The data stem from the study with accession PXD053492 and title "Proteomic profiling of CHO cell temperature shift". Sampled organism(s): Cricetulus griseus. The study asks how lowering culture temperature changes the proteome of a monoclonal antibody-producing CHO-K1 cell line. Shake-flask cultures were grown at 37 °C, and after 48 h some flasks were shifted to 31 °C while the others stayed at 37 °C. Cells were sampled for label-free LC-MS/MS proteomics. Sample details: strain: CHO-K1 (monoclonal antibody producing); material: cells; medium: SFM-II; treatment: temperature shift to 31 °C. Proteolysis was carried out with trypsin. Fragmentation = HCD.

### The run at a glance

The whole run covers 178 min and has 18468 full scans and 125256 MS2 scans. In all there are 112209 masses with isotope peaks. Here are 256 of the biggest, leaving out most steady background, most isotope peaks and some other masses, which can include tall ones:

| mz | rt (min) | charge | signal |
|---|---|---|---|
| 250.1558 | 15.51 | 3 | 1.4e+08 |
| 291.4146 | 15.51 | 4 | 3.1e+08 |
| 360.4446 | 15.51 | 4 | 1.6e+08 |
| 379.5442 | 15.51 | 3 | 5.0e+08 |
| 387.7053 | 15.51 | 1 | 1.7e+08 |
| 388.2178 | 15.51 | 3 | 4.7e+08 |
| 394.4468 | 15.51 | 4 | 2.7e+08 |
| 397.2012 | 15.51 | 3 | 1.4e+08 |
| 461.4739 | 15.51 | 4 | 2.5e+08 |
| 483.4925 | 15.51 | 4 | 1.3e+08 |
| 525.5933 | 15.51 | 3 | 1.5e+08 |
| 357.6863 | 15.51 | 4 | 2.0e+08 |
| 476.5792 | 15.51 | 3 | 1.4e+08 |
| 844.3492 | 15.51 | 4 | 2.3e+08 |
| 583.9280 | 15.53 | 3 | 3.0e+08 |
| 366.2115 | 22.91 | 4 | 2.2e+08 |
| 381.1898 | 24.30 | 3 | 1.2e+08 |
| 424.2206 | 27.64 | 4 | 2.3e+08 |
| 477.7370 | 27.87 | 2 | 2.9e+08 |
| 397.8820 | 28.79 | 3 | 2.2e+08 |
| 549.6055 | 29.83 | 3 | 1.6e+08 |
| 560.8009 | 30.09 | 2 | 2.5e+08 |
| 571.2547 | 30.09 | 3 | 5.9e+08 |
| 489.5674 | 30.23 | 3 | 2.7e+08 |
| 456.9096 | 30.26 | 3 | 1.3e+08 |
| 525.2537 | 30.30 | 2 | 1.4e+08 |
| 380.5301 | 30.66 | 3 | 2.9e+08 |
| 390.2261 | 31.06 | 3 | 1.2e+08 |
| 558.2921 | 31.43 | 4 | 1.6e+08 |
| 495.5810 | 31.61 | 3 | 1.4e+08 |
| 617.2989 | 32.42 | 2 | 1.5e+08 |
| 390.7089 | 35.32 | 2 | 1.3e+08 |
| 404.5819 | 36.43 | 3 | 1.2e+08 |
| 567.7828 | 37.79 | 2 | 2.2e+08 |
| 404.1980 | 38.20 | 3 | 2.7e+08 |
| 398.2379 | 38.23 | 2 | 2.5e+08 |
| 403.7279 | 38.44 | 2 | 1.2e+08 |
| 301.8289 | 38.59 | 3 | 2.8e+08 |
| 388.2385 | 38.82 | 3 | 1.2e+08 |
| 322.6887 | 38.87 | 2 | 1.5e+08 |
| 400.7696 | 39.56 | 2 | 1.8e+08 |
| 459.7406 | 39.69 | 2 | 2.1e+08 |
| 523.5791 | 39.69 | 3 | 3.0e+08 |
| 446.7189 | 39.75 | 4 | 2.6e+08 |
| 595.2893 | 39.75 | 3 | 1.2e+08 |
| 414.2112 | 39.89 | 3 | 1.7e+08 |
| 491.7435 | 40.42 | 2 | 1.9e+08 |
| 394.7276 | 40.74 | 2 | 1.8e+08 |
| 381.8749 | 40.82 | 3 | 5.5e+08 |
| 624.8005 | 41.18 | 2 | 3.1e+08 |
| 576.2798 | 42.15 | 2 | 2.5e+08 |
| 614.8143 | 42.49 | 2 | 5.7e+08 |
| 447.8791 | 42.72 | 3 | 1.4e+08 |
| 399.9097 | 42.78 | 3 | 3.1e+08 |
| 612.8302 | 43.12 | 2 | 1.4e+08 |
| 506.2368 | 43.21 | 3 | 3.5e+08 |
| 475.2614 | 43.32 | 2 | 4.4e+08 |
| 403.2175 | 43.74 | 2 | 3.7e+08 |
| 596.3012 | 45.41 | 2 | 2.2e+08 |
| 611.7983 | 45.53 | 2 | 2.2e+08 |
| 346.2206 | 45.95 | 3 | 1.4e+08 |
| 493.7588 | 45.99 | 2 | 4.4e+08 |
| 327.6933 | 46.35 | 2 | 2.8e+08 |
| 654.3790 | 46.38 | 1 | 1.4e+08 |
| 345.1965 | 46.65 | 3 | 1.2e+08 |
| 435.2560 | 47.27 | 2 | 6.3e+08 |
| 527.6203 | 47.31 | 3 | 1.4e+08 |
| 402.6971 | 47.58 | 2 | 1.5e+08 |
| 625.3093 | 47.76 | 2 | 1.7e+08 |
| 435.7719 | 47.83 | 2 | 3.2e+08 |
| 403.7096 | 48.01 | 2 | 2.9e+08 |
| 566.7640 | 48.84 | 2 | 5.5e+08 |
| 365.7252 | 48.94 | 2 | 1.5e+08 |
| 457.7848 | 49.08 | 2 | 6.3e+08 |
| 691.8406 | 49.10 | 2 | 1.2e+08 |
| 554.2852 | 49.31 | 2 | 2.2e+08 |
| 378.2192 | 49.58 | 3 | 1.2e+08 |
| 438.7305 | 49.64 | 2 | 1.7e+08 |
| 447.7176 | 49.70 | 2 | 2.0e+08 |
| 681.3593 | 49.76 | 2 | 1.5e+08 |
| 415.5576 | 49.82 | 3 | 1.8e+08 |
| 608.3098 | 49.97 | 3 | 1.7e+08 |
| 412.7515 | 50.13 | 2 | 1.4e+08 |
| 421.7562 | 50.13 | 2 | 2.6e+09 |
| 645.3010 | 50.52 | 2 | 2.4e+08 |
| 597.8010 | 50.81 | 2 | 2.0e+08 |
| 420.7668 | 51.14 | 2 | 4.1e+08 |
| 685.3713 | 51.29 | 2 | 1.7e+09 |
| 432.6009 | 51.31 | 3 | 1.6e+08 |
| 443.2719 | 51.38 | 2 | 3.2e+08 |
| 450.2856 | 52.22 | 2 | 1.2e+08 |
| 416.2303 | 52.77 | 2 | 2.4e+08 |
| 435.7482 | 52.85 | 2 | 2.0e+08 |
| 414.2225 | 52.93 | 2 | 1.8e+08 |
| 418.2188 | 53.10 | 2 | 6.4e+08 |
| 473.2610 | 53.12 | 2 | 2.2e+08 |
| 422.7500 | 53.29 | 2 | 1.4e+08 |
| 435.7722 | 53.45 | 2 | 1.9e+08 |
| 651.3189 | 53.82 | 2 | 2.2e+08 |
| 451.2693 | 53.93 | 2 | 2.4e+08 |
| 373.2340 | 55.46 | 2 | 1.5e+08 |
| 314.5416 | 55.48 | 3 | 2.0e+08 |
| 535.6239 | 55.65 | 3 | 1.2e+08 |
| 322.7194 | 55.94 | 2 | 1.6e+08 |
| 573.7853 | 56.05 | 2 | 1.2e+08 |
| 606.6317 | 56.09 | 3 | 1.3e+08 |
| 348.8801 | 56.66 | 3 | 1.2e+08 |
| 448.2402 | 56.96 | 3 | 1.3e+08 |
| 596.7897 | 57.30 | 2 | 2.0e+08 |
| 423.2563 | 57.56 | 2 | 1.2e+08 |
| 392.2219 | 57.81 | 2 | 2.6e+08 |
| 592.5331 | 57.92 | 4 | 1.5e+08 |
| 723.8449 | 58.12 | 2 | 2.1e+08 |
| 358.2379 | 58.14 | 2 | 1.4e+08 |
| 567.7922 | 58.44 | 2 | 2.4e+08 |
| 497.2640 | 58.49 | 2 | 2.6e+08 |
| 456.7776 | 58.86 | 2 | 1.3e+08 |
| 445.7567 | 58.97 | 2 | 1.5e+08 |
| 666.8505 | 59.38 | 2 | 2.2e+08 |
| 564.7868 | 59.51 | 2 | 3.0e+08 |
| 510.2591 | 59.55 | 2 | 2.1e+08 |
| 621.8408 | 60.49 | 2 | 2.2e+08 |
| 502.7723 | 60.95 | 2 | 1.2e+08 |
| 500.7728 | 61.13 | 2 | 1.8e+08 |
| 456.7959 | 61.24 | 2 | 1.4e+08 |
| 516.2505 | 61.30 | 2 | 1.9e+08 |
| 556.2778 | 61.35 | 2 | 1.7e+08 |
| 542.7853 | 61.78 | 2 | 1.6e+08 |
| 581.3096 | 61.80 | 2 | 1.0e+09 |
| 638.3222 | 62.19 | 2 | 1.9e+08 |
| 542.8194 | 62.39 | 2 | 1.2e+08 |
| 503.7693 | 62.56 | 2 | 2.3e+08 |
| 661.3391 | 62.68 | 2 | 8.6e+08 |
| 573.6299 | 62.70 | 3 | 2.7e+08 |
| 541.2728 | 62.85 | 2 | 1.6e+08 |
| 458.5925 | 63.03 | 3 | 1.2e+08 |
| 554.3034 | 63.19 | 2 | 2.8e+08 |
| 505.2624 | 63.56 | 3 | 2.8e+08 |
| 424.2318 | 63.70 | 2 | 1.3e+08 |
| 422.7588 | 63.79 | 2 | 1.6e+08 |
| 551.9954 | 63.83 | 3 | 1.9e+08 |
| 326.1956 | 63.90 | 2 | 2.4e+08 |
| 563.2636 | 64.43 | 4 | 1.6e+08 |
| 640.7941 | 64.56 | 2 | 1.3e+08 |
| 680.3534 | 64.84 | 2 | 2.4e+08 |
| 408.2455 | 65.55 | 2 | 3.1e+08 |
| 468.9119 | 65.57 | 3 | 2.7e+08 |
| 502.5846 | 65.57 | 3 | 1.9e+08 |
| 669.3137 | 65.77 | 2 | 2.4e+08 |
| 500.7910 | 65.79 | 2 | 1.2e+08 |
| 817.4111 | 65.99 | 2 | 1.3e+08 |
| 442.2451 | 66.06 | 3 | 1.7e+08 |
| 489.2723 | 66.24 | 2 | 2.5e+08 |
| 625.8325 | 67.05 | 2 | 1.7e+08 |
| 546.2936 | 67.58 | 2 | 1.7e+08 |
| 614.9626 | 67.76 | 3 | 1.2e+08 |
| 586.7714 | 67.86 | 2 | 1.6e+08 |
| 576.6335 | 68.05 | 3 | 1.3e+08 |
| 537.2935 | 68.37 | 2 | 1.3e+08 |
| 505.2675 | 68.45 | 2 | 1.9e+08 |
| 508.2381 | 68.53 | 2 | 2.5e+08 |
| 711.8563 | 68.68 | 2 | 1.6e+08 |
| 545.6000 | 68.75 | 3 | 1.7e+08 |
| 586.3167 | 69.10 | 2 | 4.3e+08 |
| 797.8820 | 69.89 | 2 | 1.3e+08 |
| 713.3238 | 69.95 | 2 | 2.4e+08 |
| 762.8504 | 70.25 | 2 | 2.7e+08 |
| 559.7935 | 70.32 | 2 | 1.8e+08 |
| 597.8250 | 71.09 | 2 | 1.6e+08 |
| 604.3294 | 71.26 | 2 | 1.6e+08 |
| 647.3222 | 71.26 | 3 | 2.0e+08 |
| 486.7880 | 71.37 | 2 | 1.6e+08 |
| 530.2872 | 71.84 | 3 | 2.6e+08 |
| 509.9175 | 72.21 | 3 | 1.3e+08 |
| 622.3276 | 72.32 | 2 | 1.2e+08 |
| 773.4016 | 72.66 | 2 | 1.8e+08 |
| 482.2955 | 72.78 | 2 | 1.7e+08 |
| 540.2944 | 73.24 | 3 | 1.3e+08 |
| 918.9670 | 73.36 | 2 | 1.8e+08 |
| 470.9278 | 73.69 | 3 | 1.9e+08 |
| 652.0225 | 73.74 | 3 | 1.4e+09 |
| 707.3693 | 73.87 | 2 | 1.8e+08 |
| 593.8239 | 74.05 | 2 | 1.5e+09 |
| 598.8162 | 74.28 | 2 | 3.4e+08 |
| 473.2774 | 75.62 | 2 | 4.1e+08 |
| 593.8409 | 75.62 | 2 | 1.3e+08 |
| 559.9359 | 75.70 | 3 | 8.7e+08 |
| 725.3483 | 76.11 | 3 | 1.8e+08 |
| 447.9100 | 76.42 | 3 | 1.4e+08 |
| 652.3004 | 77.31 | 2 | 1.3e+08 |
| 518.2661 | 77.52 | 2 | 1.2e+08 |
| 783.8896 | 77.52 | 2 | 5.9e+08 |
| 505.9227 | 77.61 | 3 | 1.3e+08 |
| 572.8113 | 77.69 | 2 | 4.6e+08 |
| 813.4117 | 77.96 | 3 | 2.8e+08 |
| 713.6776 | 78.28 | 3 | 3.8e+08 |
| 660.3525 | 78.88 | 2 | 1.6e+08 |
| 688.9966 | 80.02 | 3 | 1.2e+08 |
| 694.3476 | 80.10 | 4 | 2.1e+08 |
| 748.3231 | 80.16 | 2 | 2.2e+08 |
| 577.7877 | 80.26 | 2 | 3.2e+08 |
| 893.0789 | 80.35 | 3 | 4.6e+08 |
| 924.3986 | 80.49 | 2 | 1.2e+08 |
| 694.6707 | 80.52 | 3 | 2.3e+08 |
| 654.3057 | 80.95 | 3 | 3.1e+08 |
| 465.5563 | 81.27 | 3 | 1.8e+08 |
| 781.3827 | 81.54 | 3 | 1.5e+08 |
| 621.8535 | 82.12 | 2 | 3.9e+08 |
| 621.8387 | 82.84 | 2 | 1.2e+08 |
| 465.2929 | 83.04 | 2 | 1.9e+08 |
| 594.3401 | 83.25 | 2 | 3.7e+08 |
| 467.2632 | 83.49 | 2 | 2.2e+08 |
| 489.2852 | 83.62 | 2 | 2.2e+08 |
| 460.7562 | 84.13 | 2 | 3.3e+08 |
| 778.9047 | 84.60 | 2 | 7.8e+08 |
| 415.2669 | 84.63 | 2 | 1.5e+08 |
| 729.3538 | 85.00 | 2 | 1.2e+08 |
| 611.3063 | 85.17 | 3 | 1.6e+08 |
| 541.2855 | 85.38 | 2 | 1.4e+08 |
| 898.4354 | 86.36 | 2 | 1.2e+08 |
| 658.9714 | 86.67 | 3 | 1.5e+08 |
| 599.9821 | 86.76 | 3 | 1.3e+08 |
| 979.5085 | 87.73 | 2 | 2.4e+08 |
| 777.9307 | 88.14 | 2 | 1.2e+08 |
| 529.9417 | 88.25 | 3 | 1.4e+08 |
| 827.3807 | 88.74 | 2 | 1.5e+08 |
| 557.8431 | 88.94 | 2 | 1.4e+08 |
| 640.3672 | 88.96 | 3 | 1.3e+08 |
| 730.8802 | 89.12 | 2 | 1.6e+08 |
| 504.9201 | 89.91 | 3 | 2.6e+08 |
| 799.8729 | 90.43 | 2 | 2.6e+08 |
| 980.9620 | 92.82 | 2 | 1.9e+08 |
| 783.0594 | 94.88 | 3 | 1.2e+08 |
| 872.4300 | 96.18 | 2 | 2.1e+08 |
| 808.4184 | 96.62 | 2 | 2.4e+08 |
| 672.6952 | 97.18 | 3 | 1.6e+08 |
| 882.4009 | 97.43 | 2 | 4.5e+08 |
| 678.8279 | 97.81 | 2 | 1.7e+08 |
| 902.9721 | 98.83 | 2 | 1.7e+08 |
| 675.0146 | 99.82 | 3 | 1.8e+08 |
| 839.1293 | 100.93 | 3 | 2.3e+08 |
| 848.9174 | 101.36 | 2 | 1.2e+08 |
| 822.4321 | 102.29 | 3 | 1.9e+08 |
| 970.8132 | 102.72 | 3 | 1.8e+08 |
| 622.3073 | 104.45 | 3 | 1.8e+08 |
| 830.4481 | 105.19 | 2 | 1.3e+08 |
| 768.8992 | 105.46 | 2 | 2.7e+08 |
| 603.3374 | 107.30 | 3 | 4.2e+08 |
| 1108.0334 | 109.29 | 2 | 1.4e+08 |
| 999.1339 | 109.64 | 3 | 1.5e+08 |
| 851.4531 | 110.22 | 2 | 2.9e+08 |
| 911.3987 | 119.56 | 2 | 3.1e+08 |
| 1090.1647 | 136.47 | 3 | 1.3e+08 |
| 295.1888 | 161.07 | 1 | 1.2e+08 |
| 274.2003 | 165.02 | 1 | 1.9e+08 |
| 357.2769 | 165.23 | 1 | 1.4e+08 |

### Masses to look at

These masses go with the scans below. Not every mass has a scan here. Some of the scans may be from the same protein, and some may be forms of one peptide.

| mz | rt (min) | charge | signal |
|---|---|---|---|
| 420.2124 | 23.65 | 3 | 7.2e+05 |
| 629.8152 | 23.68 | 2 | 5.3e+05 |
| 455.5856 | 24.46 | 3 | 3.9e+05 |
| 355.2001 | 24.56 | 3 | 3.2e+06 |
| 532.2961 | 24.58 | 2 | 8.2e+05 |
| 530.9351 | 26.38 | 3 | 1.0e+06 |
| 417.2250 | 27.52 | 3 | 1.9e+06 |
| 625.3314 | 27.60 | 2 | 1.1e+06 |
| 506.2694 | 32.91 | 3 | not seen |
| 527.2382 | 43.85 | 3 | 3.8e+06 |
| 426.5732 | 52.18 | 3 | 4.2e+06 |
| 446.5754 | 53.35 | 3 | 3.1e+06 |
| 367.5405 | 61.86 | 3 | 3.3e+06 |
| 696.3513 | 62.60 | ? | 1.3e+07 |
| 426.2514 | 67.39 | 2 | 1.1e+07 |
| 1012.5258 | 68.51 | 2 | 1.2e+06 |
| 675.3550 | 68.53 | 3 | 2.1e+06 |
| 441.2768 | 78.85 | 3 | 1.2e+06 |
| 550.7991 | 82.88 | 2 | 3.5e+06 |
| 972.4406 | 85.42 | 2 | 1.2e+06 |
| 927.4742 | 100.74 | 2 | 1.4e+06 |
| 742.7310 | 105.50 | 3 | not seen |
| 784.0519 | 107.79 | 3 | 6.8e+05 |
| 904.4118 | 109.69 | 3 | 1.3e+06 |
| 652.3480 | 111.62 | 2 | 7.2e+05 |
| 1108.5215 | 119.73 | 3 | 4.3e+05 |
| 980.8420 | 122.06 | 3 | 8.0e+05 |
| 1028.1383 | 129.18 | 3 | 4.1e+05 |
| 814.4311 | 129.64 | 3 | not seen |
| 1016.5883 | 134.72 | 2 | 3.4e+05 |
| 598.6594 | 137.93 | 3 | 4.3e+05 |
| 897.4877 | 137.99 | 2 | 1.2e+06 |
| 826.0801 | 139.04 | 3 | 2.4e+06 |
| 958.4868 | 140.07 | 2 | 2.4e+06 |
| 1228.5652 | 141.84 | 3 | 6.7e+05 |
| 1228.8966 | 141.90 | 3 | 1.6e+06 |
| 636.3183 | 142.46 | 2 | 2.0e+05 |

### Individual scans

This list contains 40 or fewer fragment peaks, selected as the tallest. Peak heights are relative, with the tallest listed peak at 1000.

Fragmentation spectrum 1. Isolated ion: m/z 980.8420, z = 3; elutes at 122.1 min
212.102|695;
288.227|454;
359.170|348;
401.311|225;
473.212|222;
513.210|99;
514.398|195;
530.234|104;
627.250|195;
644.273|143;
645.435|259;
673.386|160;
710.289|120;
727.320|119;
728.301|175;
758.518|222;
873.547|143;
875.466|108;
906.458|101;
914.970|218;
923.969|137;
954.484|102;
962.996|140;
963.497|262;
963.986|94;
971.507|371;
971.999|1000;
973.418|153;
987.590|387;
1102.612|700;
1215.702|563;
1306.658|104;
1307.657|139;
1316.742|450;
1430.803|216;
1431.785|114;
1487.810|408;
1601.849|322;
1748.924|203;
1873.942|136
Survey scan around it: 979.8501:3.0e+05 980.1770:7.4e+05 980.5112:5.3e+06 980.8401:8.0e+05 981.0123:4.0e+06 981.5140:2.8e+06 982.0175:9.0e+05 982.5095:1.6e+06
Possible sequences:
  ALQASPGQEALPENLLGSFNDLPTQSIK as its M+2 isotope [0.20]
  ALQASPGQEALPENLLGSFN[+0.9840]DLPTQSIK as its M+1 isotope [0.05]
A deamidated peptide is hard to tell from a heavier isotope of the unmodified one.
Assignments (first sequence): y6 at 673.386; y12 at 1306.658; y12 isotope at 1307.657

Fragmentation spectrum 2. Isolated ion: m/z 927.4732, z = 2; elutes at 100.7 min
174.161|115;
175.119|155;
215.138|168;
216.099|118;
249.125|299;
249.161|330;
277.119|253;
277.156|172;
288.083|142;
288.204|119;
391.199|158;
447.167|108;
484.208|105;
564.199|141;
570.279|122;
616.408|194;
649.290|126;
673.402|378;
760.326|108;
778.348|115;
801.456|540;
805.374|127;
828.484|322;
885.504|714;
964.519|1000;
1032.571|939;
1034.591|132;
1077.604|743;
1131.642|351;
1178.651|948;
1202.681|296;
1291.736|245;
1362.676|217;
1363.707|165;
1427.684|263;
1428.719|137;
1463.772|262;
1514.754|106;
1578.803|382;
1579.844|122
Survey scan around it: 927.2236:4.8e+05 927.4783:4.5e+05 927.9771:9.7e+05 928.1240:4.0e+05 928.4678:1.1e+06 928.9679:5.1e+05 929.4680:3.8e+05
Possible sequences:
  LYNTC[+57.0215]AVFGPDGSLLVK [0.99]
Assignments: a2 at 249.161; b2 at 277.156; b3 at 391.199; internal NTC[+57.0215]A at 447.167; y6 at 616.408; y8 at 828.484; y9 at 885.504; y10 at 1032.571; y11 at 1131.642; y12 at 1202.681; y14 at 1463.772
Likely also present: FEDGDLTLYQSNAILR, charge 2, m/z 927.96; its peaks: y1 at 175.119; b2 at 277.119; y2 at 288.204; b5 at 564.199; y6 at 673.402; y7 at 801.456; y8 at 964.519; y9 at 1077.604; y10 at 1178.651; y11 at 1291.736

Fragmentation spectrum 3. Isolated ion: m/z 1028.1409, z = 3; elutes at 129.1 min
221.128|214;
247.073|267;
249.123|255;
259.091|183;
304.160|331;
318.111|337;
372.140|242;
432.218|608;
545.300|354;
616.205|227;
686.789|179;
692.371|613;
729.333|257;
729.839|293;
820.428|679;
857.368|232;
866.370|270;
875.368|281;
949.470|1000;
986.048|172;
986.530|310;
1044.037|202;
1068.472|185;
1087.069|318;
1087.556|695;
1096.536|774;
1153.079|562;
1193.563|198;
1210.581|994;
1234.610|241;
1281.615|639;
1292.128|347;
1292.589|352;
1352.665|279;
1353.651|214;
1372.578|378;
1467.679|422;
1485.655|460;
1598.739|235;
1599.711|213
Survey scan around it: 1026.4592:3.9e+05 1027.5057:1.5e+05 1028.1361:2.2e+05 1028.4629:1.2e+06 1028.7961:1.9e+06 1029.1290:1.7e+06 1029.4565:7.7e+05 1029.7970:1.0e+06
Possible sequences:
  [+42.0106]-AEEEDYMSDSFINVQEDIRPGVPMLR [0.60]
Assignments: b3 at 372.140; b5 at 616.205; y19++ at 1087.069
Likely also present: FTLDC[+57.0215]THPVEDGIMDAANFEQFLQER, charge 3, m/z 1028.46; its peaks: b2 at 249.123; y2 at 304.160; y3 at 432.218; y4 at 545.300; y5 at 692.371; y6 at 820.428; b7 at 875.368; y7 at 949.470; y8 at 1096.536; y9 at 1210.581; y10 at 1281.615; y11 at 1352.665; b12 at 1372.578; y12 at 1467.679

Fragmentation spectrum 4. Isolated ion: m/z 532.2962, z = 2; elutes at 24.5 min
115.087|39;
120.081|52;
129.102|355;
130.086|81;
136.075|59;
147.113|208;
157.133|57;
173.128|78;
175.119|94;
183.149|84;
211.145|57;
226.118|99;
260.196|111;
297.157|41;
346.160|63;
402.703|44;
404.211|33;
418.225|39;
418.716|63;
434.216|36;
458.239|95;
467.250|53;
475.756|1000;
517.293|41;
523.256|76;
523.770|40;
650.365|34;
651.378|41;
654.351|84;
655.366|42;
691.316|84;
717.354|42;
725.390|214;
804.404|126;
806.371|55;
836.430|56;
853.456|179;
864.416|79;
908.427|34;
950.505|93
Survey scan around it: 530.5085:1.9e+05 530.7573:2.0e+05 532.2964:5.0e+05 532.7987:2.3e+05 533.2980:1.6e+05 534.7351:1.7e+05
Possible sequences:
  LPQAHQELK [0.99]
Assignments: y1-H2O at 129.102; y1-NH3 at 130.086; y1 at 147.113; a2 at 183.149; b2 at 211.145; internal PQ at 226.118; y2 at 260.196; internal PQA at 297.157; b7++ at 402.703; y7-H2O++ at 418.225; y7-NH3++ at 418.716; internal PQAH at 434.216; y8-NH3++ at 467.250; y8++ at 475.756; y4 at 517.293; y5 at 654.351; internal PQAHQE at 691.316; y6 at 725.390; b7 at 804.404; y7-NH3 at 836.430; y7 at 853.456; y8 at 950.505

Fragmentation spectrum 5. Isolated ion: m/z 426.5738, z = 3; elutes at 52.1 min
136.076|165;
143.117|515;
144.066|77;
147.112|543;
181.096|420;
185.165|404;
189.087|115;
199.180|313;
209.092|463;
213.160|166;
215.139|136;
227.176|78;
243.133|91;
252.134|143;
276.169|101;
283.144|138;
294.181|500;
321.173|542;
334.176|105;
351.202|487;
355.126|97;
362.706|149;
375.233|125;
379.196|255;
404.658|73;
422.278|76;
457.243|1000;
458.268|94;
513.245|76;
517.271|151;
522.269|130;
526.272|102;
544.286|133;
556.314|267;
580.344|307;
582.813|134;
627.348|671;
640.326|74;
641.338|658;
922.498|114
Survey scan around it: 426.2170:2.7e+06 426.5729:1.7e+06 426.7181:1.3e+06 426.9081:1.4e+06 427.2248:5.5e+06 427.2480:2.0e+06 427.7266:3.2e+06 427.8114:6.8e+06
Possible sequences:
  LLEENVSAFKK [0.95]
Assignments: y1 at 147.112; a2 at 199.180; b2 at 227.176; y3 at 422.278; y9-H2O++ at 517.271; y9++ at 526.272; y5 at 580.344; y10++ at 582.813; y8 at 922.498

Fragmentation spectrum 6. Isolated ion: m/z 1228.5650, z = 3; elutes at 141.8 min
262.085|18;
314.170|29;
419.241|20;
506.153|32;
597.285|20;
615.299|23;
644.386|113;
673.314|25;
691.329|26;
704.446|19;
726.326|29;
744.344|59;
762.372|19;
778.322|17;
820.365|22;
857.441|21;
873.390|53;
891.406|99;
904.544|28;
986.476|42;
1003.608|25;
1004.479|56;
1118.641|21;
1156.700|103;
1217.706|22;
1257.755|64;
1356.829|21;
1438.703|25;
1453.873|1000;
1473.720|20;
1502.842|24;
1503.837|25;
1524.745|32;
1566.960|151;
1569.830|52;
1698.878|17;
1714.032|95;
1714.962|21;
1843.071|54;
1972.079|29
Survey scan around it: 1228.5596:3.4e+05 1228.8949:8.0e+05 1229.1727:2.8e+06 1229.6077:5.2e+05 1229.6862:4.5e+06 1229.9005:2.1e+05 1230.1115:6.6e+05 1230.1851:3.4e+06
Possible sequences:
  C[+57.0215]TEDMTAEELQQFFC[+57.0215]QYGEVVDVFIPKPFR [0.90]
Assignments: b2 at 262.085; y3 at 419.241; b4 at 506.153; y5 at 644.386; y7 at 904.544; y8 at 1003.608; y9 at 1118.641; y10 at 1217.706; y24++ at 1473.720; y13 at 1502.842; y13 isotope at 1503.837
Likely also present: AELATEEFLPVTPILEGFVILR, charge 2, m/z 1229.18; its peaks: b3 at 314.170; b6 at 615.299; y6 at 704.446; b7 at 744.344; b8 at 891.406; y11 at 1257.755; y12 at 1356.829; y13 at 1453.873; y14 at 1566.960; y15 at 1714.032; y16 at 1843.071

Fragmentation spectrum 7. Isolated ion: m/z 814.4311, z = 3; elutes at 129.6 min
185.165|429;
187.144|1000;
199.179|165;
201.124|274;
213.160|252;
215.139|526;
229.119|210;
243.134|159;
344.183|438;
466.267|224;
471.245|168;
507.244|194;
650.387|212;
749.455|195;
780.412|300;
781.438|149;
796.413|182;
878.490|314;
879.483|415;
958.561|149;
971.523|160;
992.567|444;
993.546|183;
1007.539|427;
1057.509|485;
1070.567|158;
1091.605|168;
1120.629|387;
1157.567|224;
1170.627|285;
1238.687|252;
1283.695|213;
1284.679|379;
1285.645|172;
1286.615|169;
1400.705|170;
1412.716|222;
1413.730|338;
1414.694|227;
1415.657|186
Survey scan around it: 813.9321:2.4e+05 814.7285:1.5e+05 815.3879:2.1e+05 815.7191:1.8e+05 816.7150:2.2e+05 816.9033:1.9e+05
Possible sequences: not identified

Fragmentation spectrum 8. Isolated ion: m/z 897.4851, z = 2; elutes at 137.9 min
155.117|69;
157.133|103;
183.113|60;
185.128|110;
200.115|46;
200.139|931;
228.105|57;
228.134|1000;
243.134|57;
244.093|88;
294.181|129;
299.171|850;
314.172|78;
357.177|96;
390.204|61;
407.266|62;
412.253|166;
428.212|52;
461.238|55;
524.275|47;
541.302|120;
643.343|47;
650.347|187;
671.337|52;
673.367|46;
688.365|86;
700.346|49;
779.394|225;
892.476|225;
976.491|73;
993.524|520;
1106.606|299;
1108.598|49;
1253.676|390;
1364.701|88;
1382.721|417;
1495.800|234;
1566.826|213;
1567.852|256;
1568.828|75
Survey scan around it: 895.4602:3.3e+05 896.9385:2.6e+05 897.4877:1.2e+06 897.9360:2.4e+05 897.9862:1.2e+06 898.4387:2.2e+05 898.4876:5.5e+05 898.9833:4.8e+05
Possible sequences:
  NIAIEFLTLENEIFK [0.99]
Assignments: internal IA-CO at 157.133; internal IA at 185.128; a2 at 200.139; b2 at 228.134; internal IE at 243.134; internal EN at 244.093; y2 at 294.181; b3 at 299.171; internal AIE at 314.172; internal LEN at 357.177; internal IEF at 390.204; y3 at 407.266; b4 at 412.253; internal AIEF at 461.238; b5-NH3 at 524.275; b5 at 541.302; y5 at 650.347; b6-NH3 at 671.337; b6 at 688.365; y6 at 779.394; y7 at 892.476; y8-NH3 at 976.491; y8 at 993.524; y9 at 1106.606; y10 at 1253.676; y11-H2O at 1364.701; y11 at 1382.721; y12 at 1495.800; y13 at 1566.826

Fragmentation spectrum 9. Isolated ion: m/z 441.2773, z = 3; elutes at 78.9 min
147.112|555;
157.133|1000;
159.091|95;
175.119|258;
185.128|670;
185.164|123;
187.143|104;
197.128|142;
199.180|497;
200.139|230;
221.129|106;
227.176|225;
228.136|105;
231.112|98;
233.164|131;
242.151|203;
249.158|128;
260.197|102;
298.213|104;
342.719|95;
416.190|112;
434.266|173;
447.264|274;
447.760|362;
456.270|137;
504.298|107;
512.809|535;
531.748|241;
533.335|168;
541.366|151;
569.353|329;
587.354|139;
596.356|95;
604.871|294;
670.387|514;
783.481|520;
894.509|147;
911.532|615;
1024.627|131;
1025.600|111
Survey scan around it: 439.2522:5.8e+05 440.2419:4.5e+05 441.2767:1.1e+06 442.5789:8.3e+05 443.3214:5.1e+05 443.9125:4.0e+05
Possible sequences:
  LALIQLHVSSIK [0.99]
Assignments: y1 at 147.112; a2 at 157.133; b2 at 185.128; internal LI-CO at 199.180; internal LI at 227.176; internal IQ at 242.151; y2 at 260.197; b3 at 298.213; y4 at 434.266; y8-H2O++ at 447.264; y8-NH3++ at 447.760; y8++ at 456.270; y9-NH3++ at 504.298; y9++ at 512.809; y5 at 533.335; y10++ at 569.353; y11-NH3++ at 596.356; y11++ at 604.871; y6 at 670.387; y7 at 783.481; y8-NH3 at 894.509; y8 at 911.532; y9 at 1024.627

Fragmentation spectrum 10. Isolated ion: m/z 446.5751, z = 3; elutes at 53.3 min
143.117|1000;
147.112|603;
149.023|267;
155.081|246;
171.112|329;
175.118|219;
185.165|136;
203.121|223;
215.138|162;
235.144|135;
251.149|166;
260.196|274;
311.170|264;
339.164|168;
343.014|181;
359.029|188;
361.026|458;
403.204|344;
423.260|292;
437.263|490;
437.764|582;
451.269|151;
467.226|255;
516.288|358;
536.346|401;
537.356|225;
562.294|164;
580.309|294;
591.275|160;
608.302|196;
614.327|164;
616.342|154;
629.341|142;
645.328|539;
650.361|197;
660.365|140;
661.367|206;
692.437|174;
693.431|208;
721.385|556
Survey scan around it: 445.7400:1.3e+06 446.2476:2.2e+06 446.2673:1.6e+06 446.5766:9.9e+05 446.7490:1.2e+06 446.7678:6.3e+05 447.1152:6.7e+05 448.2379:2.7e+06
Possible sequences:
  LHDTIIEINNR [0.99]
Assignments: y1 at 175.118; b2 at 251.149; y3 at 403.204; b4 at 467.226; y4 at 516.288; b5-H2O at 562.294; b5 at 580.309; y5 at 645.328

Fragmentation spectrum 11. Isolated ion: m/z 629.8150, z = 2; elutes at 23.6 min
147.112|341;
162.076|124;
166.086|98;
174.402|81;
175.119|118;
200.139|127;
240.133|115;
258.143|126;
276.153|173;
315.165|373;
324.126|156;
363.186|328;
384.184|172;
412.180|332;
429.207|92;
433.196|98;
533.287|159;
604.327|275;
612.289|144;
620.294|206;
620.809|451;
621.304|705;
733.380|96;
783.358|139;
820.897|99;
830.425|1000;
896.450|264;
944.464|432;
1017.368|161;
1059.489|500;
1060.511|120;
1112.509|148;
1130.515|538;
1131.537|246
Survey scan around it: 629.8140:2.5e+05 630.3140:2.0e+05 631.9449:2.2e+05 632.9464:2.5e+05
Possible sequences:
  KADNPEAGLSEK [0.99]
Assignments: y1 at 147.112; b2 at 200.139; y2-H2O at 258.143; y2 at 276.153; b3 at 315.165; y3 at 363.186; b4-NH3 at 412.180; b4 at 429.207; y5 at 533.287; y6 at 604.327; precursor-H2O++ at 620.809; precursor-NH3++ at 621.304; b8 at 783.358; y8 at 830.425; b9 at 896.450; y9 at 944.464; y10 at 1059.489; b11 at 1112.509; y11 at 1130.515

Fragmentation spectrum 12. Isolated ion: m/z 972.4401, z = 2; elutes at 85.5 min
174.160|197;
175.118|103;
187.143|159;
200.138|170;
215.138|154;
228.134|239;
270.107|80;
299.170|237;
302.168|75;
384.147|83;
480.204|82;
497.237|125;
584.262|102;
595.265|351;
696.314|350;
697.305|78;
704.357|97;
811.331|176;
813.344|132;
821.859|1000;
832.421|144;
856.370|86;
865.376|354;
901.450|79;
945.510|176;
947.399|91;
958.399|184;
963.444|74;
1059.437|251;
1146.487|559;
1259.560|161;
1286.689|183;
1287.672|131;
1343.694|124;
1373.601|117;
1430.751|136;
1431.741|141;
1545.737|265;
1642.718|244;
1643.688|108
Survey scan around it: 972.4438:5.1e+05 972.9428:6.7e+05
Possible sequences:
  TLSPGDNLSTFDTPYC[+57.0215]R [0.99]
Assignments: y1 at 175.118; a2 at 187.143; internal NL-CO at 200.138; b2 at 215.138; internal NL at 228.134; internal PGD at 270.107; b3 at 302.168; internal PGDN at 384.147; internal PGDNLS at 584.262; y4 at 595.265; y5 at 696.314; y6 at 811.331; y14-NH3++ at 813.344; y14++ at 821.859; y15-H2O++ at 856.370; y15++ at 865.376; y7 at 958.399; precursor-H2O++ at 963.444; y8 at 1059.437; y9 at 1146.487; y10 at 1259.560; y11 at 1373.601; y14 at 1642.718

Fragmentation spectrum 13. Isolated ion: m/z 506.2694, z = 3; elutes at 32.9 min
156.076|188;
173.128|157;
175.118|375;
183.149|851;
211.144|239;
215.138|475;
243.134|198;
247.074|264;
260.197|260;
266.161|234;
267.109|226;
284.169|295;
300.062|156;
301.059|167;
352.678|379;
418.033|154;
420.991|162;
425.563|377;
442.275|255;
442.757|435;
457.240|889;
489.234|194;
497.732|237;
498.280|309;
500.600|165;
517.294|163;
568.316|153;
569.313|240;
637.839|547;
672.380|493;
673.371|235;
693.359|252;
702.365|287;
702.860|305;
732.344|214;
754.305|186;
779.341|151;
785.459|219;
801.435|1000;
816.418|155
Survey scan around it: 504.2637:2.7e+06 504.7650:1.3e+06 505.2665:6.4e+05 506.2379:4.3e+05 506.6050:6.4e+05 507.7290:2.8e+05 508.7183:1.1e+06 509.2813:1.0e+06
Possible sequences:
  IEHSQHLFQIHK [0.99]
Assignments: a2 at 215.138; b2 at 243.134; y2-H2O at 266.161; y2 at 284.169; y10+++ at 425.563; precursor-NH3+++ at 500.600; y9++ at 569.313; y10++ at 637.839; y5 at 672.380; y11-H2O++ at 693.359; y11++ at 702.365; y11++ isotope at 702.860; b6 at 732.344; y6 at 785.459

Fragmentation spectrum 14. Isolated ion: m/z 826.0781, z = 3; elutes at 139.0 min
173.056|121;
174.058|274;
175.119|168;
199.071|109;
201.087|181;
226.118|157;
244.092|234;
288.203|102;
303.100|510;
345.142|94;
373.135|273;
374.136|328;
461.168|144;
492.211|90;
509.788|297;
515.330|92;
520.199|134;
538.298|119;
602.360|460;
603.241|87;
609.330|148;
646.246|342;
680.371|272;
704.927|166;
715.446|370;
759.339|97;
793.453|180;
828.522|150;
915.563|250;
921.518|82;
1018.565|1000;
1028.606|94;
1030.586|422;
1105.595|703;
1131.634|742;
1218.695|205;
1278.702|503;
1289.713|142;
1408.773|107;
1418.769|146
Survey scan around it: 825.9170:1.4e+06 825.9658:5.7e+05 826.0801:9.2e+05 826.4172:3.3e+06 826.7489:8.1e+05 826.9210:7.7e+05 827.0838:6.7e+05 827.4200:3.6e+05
Possible sequences:
  [+42.0106]-MEASQGLAEVEALSPQLAASYLR [0.99]
Assignments: b1 at 174.058; y1 at 175.119; internal EA at 201.087; internal PQ at 226.118; y2 at 288.203; b2 at 303.100; b3 at 374.136; b4 at 461.168; y9++ at 509.788; y4 at 538.298; y5 at 609.330; b6 at 646.246; y6 at 680.371; b7 at 759.339; y7 at 793.453; y8 at 921.518; y9 at 1018.565; y10 at 1105.595; y11 at 1218.695; y12 at 1289.713; y13 at 1418.769

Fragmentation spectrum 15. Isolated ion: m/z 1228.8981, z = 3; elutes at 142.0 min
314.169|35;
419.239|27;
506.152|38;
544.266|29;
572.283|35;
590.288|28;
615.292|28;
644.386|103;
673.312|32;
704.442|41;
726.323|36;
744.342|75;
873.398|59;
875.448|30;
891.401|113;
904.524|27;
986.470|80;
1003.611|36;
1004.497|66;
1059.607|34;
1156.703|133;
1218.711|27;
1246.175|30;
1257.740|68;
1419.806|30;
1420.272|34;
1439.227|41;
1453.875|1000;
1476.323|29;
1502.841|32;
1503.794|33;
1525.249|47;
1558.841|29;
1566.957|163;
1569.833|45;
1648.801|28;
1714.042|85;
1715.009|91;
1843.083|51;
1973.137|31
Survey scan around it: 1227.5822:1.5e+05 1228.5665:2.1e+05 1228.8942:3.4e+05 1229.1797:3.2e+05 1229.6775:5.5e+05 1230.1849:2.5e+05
Possible sequences:
  C[+57.0215]TEDMTAEELQQFFC[+57.0215]QYGEVVDVFIPKPFR as its M+1 isotope [0.60]
Assignments: y3 at 419.239; b4 at 506.152; y5 at 644.386; y7 at 904.524; y8 at 1003.611; y13 at 1502.841

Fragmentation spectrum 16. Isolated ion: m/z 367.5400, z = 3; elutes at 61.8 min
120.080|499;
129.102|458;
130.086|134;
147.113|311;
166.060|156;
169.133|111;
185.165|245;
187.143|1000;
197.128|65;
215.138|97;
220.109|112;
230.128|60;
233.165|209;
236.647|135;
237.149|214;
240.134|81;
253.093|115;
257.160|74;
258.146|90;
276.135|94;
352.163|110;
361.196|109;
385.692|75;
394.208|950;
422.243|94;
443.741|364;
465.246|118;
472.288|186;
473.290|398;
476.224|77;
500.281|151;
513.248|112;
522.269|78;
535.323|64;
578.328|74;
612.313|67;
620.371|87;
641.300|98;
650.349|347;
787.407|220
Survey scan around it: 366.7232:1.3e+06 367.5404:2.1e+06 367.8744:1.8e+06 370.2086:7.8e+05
Possible sequences:
  TLVHDLFQK [0.99]
Assignments: immonium F at 120.080; y1-H2O at 129.102; y1-NH3 at 130.086; y1 at 147.113; a2 at 187.143; b2-H2O at 197.128; b2 at 215.138; internal HD at 253.093; y2-H2O at 257.160; y2-NH3 at 258.146; internal FQ at 276.135; internal VHD at 352.163; y6-NH3++ at 385.692; y6++ at 394.208; y3 at 422.243; y7++ at 443.741; internal LVHD at 465.246; y8++ at 500.281; internal HDLF at 513.248; y4 at 535.323; y5 at 650.349; y6 at 787.407

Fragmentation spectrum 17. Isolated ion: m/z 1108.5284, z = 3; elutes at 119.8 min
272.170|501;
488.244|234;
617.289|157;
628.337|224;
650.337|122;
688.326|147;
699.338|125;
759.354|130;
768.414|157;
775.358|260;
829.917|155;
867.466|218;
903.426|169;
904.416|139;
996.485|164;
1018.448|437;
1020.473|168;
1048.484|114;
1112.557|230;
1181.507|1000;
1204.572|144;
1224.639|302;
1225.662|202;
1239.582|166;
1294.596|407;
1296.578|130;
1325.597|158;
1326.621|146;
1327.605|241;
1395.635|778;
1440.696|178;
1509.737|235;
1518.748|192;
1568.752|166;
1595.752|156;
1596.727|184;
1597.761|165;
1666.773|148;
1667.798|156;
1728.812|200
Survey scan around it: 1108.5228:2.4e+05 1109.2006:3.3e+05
Possible sequences:
  LLTNPTQVEDISSQMASITIYDQSAESEPR [0.90]
Assignments: y2 at 272.170; y4 at 488.244; y5 at 617.289; y6 at 688.326; b7 at 768.414; y7 at 775.358; y8 at 903.426; y9 at 1018.448; y10 at 1181.507; b11 at 1224.639; y11 at 1294.596; y12 at 1395.635; b14-NH3 at 1509.737; y14 at 1595.752; y29-H2O++ at 1596.727; y15 at 1666.773

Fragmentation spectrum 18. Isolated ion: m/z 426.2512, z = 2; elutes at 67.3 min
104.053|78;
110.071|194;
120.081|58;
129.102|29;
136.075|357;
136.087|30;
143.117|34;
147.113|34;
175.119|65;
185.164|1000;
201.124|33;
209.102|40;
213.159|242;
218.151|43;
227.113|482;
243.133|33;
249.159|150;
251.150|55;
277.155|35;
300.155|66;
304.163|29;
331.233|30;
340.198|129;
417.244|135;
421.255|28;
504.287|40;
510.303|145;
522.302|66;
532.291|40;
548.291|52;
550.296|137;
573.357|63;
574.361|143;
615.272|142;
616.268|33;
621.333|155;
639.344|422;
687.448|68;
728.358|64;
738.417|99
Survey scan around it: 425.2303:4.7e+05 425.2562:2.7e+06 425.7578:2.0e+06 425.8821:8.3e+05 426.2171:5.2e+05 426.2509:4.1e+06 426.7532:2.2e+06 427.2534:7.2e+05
Possible sequences:
  LVEGILHA [0.99]
Assignments: immonium H at 110.071; a2 at 185.164; y2-H2O at 209.102; b2 at 213.159; y2 at 227.113; internal LH at 251.150; internal EGI at 300.155; y3 at 340.198; precursor-H2O++ at 417.244; internal GILH at 421.255; y5 at 510.303; y6-H2O at 621.333; y6 at 639.344; y7 at 738.417

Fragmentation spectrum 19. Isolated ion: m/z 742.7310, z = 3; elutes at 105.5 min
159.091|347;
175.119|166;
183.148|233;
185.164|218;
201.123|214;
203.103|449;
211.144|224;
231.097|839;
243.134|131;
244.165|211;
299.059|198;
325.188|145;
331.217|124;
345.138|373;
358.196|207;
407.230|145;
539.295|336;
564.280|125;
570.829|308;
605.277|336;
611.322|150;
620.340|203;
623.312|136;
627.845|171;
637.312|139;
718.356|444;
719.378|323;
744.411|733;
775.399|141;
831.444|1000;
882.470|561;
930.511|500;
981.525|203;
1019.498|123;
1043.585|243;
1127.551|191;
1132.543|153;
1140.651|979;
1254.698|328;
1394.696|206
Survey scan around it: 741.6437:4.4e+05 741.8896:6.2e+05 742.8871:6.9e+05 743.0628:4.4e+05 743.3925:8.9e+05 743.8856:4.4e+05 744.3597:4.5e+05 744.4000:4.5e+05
Possible sequences:
  ILHAPDAGWGNLVYVVNYPK [0.85]
Assignments: immonium W at 159.091; y2 at 244.165; y3 at 407.230; y9-NH3++ at 539.295; y5 at 620.340; b12++ at 623.312; b8 at 775.399; y7 at 882.470; y8 at 981.525; b11 at 1132.543

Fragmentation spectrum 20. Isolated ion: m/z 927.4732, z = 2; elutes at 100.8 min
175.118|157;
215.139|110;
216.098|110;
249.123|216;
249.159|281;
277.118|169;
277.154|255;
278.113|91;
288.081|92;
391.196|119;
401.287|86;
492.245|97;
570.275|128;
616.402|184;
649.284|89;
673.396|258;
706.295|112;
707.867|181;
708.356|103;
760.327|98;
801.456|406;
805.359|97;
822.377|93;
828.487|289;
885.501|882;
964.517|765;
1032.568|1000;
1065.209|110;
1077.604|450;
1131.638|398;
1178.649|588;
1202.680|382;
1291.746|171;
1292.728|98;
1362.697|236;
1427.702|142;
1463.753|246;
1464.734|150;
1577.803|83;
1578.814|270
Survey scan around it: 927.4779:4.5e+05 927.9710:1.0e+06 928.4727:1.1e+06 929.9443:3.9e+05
Same precursor as scan 2 and at about the same time. The peaks in common include that scan's b3, y6, y8, y9, y10, y11, y12 and y14.
Possible sequences:
  LYNTC[+57.0215]AVFGPDGSLLVK [0.99]
Assignments: internal NT at 216.098; a2 at 249.159; b2 at 277.154; internal YN at 278.113; b3 at 391.196; b4 at 492.245; y6 at 616.402; b7-NH3 at 805.359; b7 at 822.377; y8 at 828.487; y9 at 885.501; y10 at 1032.568; y11 at 1131.638; y12 at 1202.680; y13 at 1362.697; y14 at 1463.753; y15 at 1577.803
Likely also present: FEDGDLTLYQSNAILR, charge 2, m/z 927.96; its peaks: y1 at 175.118; b2 at 277.118; y3 at 401.287; y6 at 673.396; y7 at 801.456; y8 at 964.517; y9 at 1077.604; y10 at 1178.649; y14 at 1578.814

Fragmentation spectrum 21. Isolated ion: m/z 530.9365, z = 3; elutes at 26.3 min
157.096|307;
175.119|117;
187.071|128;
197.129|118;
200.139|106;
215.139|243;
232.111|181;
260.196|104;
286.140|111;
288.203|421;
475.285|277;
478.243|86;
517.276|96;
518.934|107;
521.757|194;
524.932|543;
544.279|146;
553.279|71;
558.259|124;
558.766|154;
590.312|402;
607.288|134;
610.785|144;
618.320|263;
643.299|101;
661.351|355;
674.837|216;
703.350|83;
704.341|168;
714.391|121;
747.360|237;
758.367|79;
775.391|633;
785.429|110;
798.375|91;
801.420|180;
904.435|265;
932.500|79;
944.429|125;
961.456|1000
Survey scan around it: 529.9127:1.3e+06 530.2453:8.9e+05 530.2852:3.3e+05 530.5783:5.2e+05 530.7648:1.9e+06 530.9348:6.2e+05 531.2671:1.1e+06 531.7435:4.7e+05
Possible sequences:
  EIKDTEKETNDLR [0.99]
Assignments: y1 at 175.119; a2 at 215.139; y2 at 288.203; b8-H2O++ at 478.243; y4 at 517.276; precursor-H2O+++ at 524.932; y9-H2O++ at 544.279; y9++ at 553.279; y10++ at 610.785; y5 at 618.320; b11-H2O++ at 643.299; y11++ at 674.837; y6 at 747.360
Likely also present: VGENADSQIK, charge 2, m/z 530.76; its peaks: b2 at 157.096; y2 at 260.196; b3 at 286.140; y4 at 475.285; y5 at 590.312; y6 at 661.351; y7 at 775.391; y8 at 904.435; y9 at 961.456

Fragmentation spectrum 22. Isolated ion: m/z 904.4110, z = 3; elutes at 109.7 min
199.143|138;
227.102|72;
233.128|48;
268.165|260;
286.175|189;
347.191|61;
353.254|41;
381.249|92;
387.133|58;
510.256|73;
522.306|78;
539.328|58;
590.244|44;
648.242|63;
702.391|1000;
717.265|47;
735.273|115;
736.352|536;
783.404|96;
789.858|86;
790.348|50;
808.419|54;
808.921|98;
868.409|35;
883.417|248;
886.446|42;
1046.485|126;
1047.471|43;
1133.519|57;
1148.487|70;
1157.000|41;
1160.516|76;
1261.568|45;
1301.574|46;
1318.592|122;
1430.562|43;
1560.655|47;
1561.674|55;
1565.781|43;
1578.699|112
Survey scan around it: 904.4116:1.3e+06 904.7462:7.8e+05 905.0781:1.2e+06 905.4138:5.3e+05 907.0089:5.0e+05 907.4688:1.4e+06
Possible sequences:
  VVSLPEC[+57.0215]FNSPYGTNYFPEYAEK [0.99]
Assignments: b2 at 199.143; internal PE at 227.102; b3-H2O at 268.165; b3 at 286.175; y3 at 347.191; b4-H2O at 381.249; internal PEC[+57.0215] at 387.133; y4 at 510.256; internal PEYAE at 590.244; internal PEC[+57.0215]FN at 648.242; internal PEC[+57.0215]FNS at 735.273; y6 at 736.352; y13++ at 789.858; y7 at 883.417; b9 at 1046.485; b10 at 1133.519; y19-NH3++ at 1148.487; y19++ at 1157.000; y9 at 1160.516; y10 at 1261.568; y11-NH3 at 1301.574; y11 at 1318.592; y13-NH3 at 1561.674; y13 at 1578.699

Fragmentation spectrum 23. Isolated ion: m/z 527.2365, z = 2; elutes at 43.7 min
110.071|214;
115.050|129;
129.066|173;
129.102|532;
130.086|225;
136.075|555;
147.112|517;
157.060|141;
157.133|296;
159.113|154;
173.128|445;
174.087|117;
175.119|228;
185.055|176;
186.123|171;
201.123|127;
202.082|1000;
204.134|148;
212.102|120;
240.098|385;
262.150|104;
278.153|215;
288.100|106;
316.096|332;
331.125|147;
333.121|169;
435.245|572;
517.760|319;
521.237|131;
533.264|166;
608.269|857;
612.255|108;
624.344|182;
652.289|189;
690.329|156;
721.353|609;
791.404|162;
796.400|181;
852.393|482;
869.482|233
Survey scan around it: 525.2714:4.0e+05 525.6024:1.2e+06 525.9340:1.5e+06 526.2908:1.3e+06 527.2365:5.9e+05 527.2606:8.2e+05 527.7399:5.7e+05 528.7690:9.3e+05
Possible sequences:
  SNMLSNEMK [0.99]
Assignments: y1-H2O at 129.102; y1-NH3 at 130.086; y1 at 147.112; internal LS-CO at 173.128; a2 at 174.087; b2-NH3 at 185.055; internal LS at 201.123; b2 at 202.082; y2 at 278.153; b3-NH3 at 316.096; internal SNE at 331.125; b3 at 333.121; y4 at 521.237; y5 at 608.269; y6 at 721.353; y7 at 852.393

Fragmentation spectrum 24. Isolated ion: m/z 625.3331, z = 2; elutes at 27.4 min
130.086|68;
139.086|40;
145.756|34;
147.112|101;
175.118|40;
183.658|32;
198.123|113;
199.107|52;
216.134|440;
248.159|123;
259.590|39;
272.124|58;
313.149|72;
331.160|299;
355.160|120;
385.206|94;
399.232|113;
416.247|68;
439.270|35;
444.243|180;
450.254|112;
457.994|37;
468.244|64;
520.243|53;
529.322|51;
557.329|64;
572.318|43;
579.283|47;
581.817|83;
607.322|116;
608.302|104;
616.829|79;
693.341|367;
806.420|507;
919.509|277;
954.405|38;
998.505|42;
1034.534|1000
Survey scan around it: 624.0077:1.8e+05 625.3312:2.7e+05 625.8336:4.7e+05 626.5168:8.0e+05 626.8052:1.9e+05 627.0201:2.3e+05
Possible sequences:
  SKDIINETTTK [0.99]
Assignments: y1-NH3 at 130.086; y1 at 147.112; b2-H2O at 198.123; b2-NH3 at 199.107; b2 at 216.134; y2 at 248.159; b3-H2O at 313.149; b3 at 331.160; a4 at 416.247; b4 at 444.243; y4 at 450.254; b5 at 557.329; y10++ at 581.817; y6 at 693.341; y7 at 806.420; y8 at 919.509; y9 at 1034.534

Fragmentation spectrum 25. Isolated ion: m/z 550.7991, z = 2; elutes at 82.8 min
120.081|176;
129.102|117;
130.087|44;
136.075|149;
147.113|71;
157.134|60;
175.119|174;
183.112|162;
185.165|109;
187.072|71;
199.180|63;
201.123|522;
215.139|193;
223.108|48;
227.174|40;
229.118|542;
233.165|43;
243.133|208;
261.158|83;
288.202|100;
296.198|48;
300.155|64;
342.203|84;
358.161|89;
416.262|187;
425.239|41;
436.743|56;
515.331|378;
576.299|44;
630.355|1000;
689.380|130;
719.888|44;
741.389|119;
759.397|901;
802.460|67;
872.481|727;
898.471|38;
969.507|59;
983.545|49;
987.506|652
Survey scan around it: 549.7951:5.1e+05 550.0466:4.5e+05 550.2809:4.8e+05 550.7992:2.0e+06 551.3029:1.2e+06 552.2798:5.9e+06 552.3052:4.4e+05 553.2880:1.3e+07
Possible sequences:
  LDLEDVQLR [0.99]
Assignments: y1 at 175.119; a2 at 201.123; internal LE-CO at 215.139; b2 at 229.118; internal LE at 243.133; y2 at 288.202; b3 at 342.203; internal DLE at 358.161; y3 at 416.262; y7++ at 436.743; y4 at 515.331; y5 at 630.355; y6-H2O at 741.389; y6 at 759.397; y7 at 872.481; y8-H2O at 969.507; y8 at 987.506

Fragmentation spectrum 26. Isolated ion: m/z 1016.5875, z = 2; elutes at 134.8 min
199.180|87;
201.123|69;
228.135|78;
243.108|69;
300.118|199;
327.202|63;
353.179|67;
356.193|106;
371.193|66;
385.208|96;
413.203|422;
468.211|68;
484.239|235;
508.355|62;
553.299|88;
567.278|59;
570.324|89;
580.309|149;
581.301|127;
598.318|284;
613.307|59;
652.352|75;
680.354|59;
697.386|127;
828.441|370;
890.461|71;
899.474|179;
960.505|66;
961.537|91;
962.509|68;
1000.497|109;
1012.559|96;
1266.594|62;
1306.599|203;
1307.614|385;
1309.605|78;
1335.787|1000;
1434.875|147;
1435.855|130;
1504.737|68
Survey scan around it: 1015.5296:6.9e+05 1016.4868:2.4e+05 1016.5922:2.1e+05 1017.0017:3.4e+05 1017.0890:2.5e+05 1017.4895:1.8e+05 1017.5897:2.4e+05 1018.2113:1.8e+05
Possible sequences:
  ELQNLVPLLLAPENLVEK [0.90]
Assignments: internal NL at 228.135; internal QN at 243.108; internal NLV at 327.202; b3-H2O at 353.179; internal LQN at 356.193; b3 at 371.193; b4-NH3 at 468.211; internal PENLV at 553.299; a5 at 570.324; b5-H2O at 580.309; b5-NH3 at 581.301; b5 at 598.318; b6-NH3 at 680.354; b6 at 697.386; y7 at 828.441; y8 at 899.474; y9 at 1012.559; y12 at 1335.787; y13 at 1434.875

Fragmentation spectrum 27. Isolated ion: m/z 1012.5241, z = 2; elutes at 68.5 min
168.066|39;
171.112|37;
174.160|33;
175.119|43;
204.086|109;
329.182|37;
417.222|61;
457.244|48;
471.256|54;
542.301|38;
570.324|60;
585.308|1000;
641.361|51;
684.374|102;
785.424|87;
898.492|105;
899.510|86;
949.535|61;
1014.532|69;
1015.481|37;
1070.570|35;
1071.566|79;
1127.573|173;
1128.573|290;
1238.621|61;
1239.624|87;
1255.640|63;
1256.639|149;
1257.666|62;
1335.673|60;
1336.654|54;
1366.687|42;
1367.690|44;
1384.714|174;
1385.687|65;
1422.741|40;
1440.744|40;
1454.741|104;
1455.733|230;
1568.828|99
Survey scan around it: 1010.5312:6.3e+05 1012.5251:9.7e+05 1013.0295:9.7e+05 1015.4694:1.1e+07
Possible sequences:
  VAASQLAQQGGDLTVPAGGQR [0.99]
Assignments: b2 at 171.112; y1 at 175.119; b4 at 329.182; y4 at 417.222; b5 at 457.244; b6 at 570.324; y6 at 585.308; b7 at 641.361; y7 at 684.374; y8 at 785.424; y11 at 1070.570; y12 at 1127.573; y13-NH3 at 1238.621; b13 at 1239.624; y13 at 1255.640; y14-NH3 at 1366.687; y14-NH3 isotope at 1367.690; b15-NH3 at 1422.741; y15 at 1454.741

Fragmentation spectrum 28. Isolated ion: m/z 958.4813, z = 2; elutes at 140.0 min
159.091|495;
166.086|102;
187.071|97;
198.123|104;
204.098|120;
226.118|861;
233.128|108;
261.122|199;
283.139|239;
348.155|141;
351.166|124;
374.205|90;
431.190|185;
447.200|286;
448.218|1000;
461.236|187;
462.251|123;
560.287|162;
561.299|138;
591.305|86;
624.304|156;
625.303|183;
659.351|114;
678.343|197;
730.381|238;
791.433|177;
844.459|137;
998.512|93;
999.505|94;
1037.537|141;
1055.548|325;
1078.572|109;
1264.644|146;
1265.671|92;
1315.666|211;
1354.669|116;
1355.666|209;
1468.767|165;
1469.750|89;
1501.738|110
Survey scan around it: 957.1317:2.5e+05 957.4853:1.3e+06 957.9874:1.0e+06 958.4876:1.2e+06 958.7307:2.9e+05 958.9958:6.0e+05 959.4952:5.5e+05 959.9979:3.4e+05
Possible sequences: no reliable match

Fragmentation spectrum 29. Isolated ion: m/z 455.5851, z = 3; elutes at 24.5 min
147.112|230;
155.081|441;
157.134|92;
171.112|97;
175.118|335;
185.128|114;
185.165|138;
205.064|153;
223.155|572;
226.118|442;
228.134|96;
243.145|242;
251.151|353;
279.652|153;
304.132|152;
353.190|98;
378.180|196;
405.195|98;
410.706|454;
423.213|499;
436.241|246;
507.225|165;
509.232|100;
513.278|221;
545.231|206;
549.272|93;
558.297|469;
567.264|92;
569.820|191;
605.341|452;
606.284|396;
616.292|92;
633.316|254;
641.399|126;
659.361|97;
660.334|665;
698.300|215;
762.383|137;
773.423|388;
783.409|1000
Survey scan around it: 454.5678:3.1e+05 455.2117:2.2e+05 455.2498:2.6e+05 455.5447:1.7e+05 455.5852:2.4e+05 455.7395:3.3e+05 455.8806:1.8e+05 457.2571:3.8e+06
Possible sequences:
  GPALNKPQPQASR as its M+1 isotope [0.99]
Assignments: b2 at 155.081; y1 at 175.118; b3 at 226.118; y5++ at 279.652; y12+++ at 436.241; y9++ at 513.278; y5 at 558.297; y10++ at 569.820; y11++ at 605.341; y7 at 783.409

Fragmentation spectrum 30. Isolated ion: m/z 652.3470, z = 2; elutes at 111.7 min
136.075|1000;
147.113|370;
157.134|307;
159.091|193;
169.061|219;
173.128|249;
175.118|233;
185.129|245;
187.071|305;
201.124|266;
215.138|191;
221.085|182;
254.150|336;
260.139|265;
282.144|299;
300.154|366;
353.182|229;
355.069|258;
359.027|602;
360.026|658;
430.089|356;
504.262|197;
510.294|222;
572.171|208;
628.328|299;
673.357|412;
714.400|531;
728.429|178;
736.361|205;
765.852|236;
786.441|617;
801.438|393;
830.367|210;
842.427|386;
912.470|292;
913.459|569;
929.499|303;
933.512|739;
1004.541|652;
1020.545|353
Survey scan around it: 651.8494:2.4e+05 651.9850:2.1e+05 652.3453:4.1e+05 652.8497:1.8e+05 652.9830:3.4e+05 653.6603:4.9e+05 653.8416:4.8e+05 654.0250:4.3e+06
Possible sequences:
  EGIAFLYSLYK [0.99]
Assignments: immonium Y at 136.075; y1 at 147.113; b2-H2O at 169.061; b2 at 187.071; b3-H2O at 282.144; b3 at 300.154; b4-H2O at 353.182; y4 at 510.294; y5 at 673.357; y6 at 786.441; y7 at 933.512; y8 at 1004.541

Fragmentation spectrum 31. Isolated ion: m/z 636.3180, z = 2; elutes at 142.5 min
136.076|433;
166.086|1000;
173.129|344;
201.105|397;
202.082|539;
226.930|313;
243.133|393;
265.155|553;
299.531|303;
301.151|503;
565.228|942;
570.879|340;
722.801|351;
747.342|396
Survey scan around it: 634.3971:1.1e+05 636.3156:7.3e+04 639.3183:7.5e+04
Possible sequences:
  SNVIDSMLFVF [0.99]
Assignments: y1 at 166.086; b2 at 202.082; y2 at 265.155; b3 at 301.151; b7 at 747.342

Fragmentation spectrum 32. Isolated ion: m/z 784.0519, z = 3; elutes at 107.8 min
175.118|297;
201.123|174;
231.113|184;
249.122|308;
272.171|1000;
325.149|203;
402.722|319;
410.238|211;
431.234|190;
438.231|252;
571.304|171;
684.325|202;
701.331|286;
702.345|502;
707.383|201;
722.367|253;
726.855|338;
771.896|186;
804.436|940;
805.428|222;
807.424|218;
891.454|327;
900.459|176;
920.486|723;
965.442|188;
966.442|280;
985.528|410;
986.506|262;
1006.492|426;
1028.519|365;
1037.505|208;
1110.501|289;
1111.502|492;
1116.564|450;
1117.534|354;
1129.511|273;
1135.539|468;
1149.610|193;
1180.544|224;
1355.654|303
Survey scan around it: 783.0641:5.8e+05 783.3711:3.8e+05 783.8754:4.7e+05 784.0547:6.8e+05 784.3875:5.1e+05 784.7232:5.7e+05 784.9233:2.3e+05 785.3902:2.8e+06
Possible sequences:
  DLSVKEELAMVEDSPYIQQR [0.90]
Assignments: y1 at 175.118; a2 at 201.123; y6++ at 402.722; y3 at 431.234; y5 at 707.383; y6 at 804.436; y7 at 891.454; b9 at 985.528; y8 at 1006.492; b10 at 1116.564; y9-H2O at 1117.534; y9 at 1135.539

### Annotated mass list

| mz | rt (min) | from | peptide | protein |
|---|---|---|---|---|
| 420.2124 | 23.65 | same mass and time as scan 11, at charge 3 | KADNPEAGLSEK | Ercc6l |
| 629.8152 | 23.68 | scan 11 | KADNPEAGLSEK | Ercc6l |
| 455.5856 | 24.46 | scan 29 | GPALNKPQPQASR as its M+1 isotope | Ercc6l |
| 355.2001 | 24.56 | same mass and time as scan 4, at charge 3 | LPQAHQELK | Smc4 |
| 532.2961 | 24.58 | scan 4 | LPQAHQELK | Smc4 |
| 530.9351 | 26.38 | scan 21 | EIKDTEKETNDLR | Smc4 |
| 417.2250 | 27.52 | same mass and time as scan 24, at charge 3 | SKDIINETTTK | Smc4 |
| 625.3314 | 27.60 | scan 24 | SKDIINETTTK | Smc4 |
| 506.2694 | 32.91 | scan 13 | IEHSQHLFQIHK | Arfip1 |
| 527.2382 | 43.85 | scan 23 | SNMLSNEMK | Smc4 |
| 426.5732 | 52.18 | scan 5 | LLEENVSAFKK | Smc4 |
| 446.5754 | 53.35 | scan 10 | LHDTIIEINNR | Smc4 |
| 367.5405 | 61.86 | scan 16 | TLVHDLFQK | Smc4 |
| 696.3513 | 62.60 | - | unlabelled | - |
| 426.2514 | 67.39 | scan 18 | LVEGILHA | Tardbp |
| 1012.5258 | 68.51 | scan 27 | VAASQLAQQGGDLTVPAGGQR | Arfip1 |
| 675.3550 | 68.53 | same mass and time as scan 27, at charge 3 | VAASQLAQQGGDLTVPAGGQR | Arfip1 |
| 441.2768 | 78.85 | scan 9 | LALIQLHVSSIK | Nit2 |
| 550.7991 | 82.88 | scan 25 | LDLEDVQLR | Smc4 |
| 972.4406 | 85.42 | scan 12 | TLSPGDNLSTFDTPYC[+57.0215]R | Nit2 |
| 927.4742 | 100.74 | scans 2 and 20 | LYNTC[+57.0215]AVFGPDGSLLVK | Nit2 |
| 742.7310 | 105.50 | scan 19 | ILHAPDAGWGNLVYVVNYPK | Tardbp |
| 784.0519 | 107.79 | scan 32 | DLSVKEELAMVEDSPYIQQR | Ercc6l |
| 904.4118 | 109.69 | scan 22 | VVSLPEC[+57.0215]FNSPYGTNYFPEYAEK | Nit2 |
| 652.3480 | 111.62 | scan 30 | EGIAFLYSLYK | Ercc6l |
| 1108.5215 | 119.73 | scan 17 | LLTNPTQVEDISSQMASITIYDQSAESEPR | Ercc6l |
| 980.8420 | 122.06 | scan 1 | ALQASPGQEALPENLLGSFNDLPTQSIK as its M+2 isotope (only a guess) | Ercc6l, if the peptide is right |
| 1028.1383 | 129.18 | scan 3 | [+42.0106]-AEEEDYMSDSFINVQEDIRPGVPMLR (uncertain) | G patch domain-containing protein 11 (G3HUW4), if the peptide is right |
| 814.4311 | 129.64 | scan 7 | unlabelled | - |
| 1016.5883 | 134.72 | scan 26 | ELQNLVPLLLAPENLVEK | Atl2 |
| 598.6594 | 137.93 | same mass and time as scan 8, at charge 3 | NIAIEFLTLENEIFK | Smc4 |
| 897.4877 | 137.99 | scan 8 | NIAIEFLTLENEIFK | Smc4 |
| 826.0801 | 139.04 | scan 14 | [+42.0106]-MEASQGLAEVEALSPQLAASYLR | Ercc6l |
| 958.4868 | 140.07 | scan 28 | unlabelled | - |
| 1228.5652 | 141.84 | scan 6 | C[+57.0215]TEDMTAEELQQFFC[+57.0215]QYGEVVDVFIPKPFR | Tardbp |
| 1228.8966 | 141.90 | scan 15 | C[+57.0215]TEDMTAEELQQFFC[+57.0215]QYGEVVDVFIPKPFR as its M+1 isotope (uncertain) | Tardbp, if the peptide is right |
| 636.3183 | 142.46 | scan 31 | SNVIDSMLFVF | Smc4 |

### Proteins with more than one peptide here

- Scans 2, 9, 12, 20 and 22: 4 peptides of Omega-amidase NIT2 (Nit2, G3HMN4). These scans cover residues 6-17, 38-60, 93-109 and 131-147 of its 276 residues.
- Scans 4, 5, 8, 10, 16, 21, 23, 24, 25 and 31: 10 peptides of Structural maintenance of chromosomes protein (Smc4, A0A8C2MZE3). These scans cover residues 118-128, 301-315, 353-361, 391-399, 433-443, 546-554, 572-580, 856-866, 885-895 and 945-957 of its 1286 residues.
- Scans 6, 18 and 19: 3 peptides of TAR DNA-binding protein 43 (Tardbp, A0A8C2LUF5). These scans cover residues 56-79 and 198-227 of its 414 residues. Scan 15 may belong here too.
- Scans 11, 14, 17, 29, 30 and 32: 6 peptides of DNA excision repair protein ERCC-6-like (Ercc6l, G3I0H1). These scans cover residues 1-23, 106-116, 341-352, 687-706 and 746-788 of its 1249 residues. Scan 1 may belong here too.
- Scans 13 and 27: 2 peptides of ADP-ribosylation factor interacting protein 1 (Arfip1, A0A8C2MWR0). These scans cover residues 83-103 and 290-301 of its 373 residues.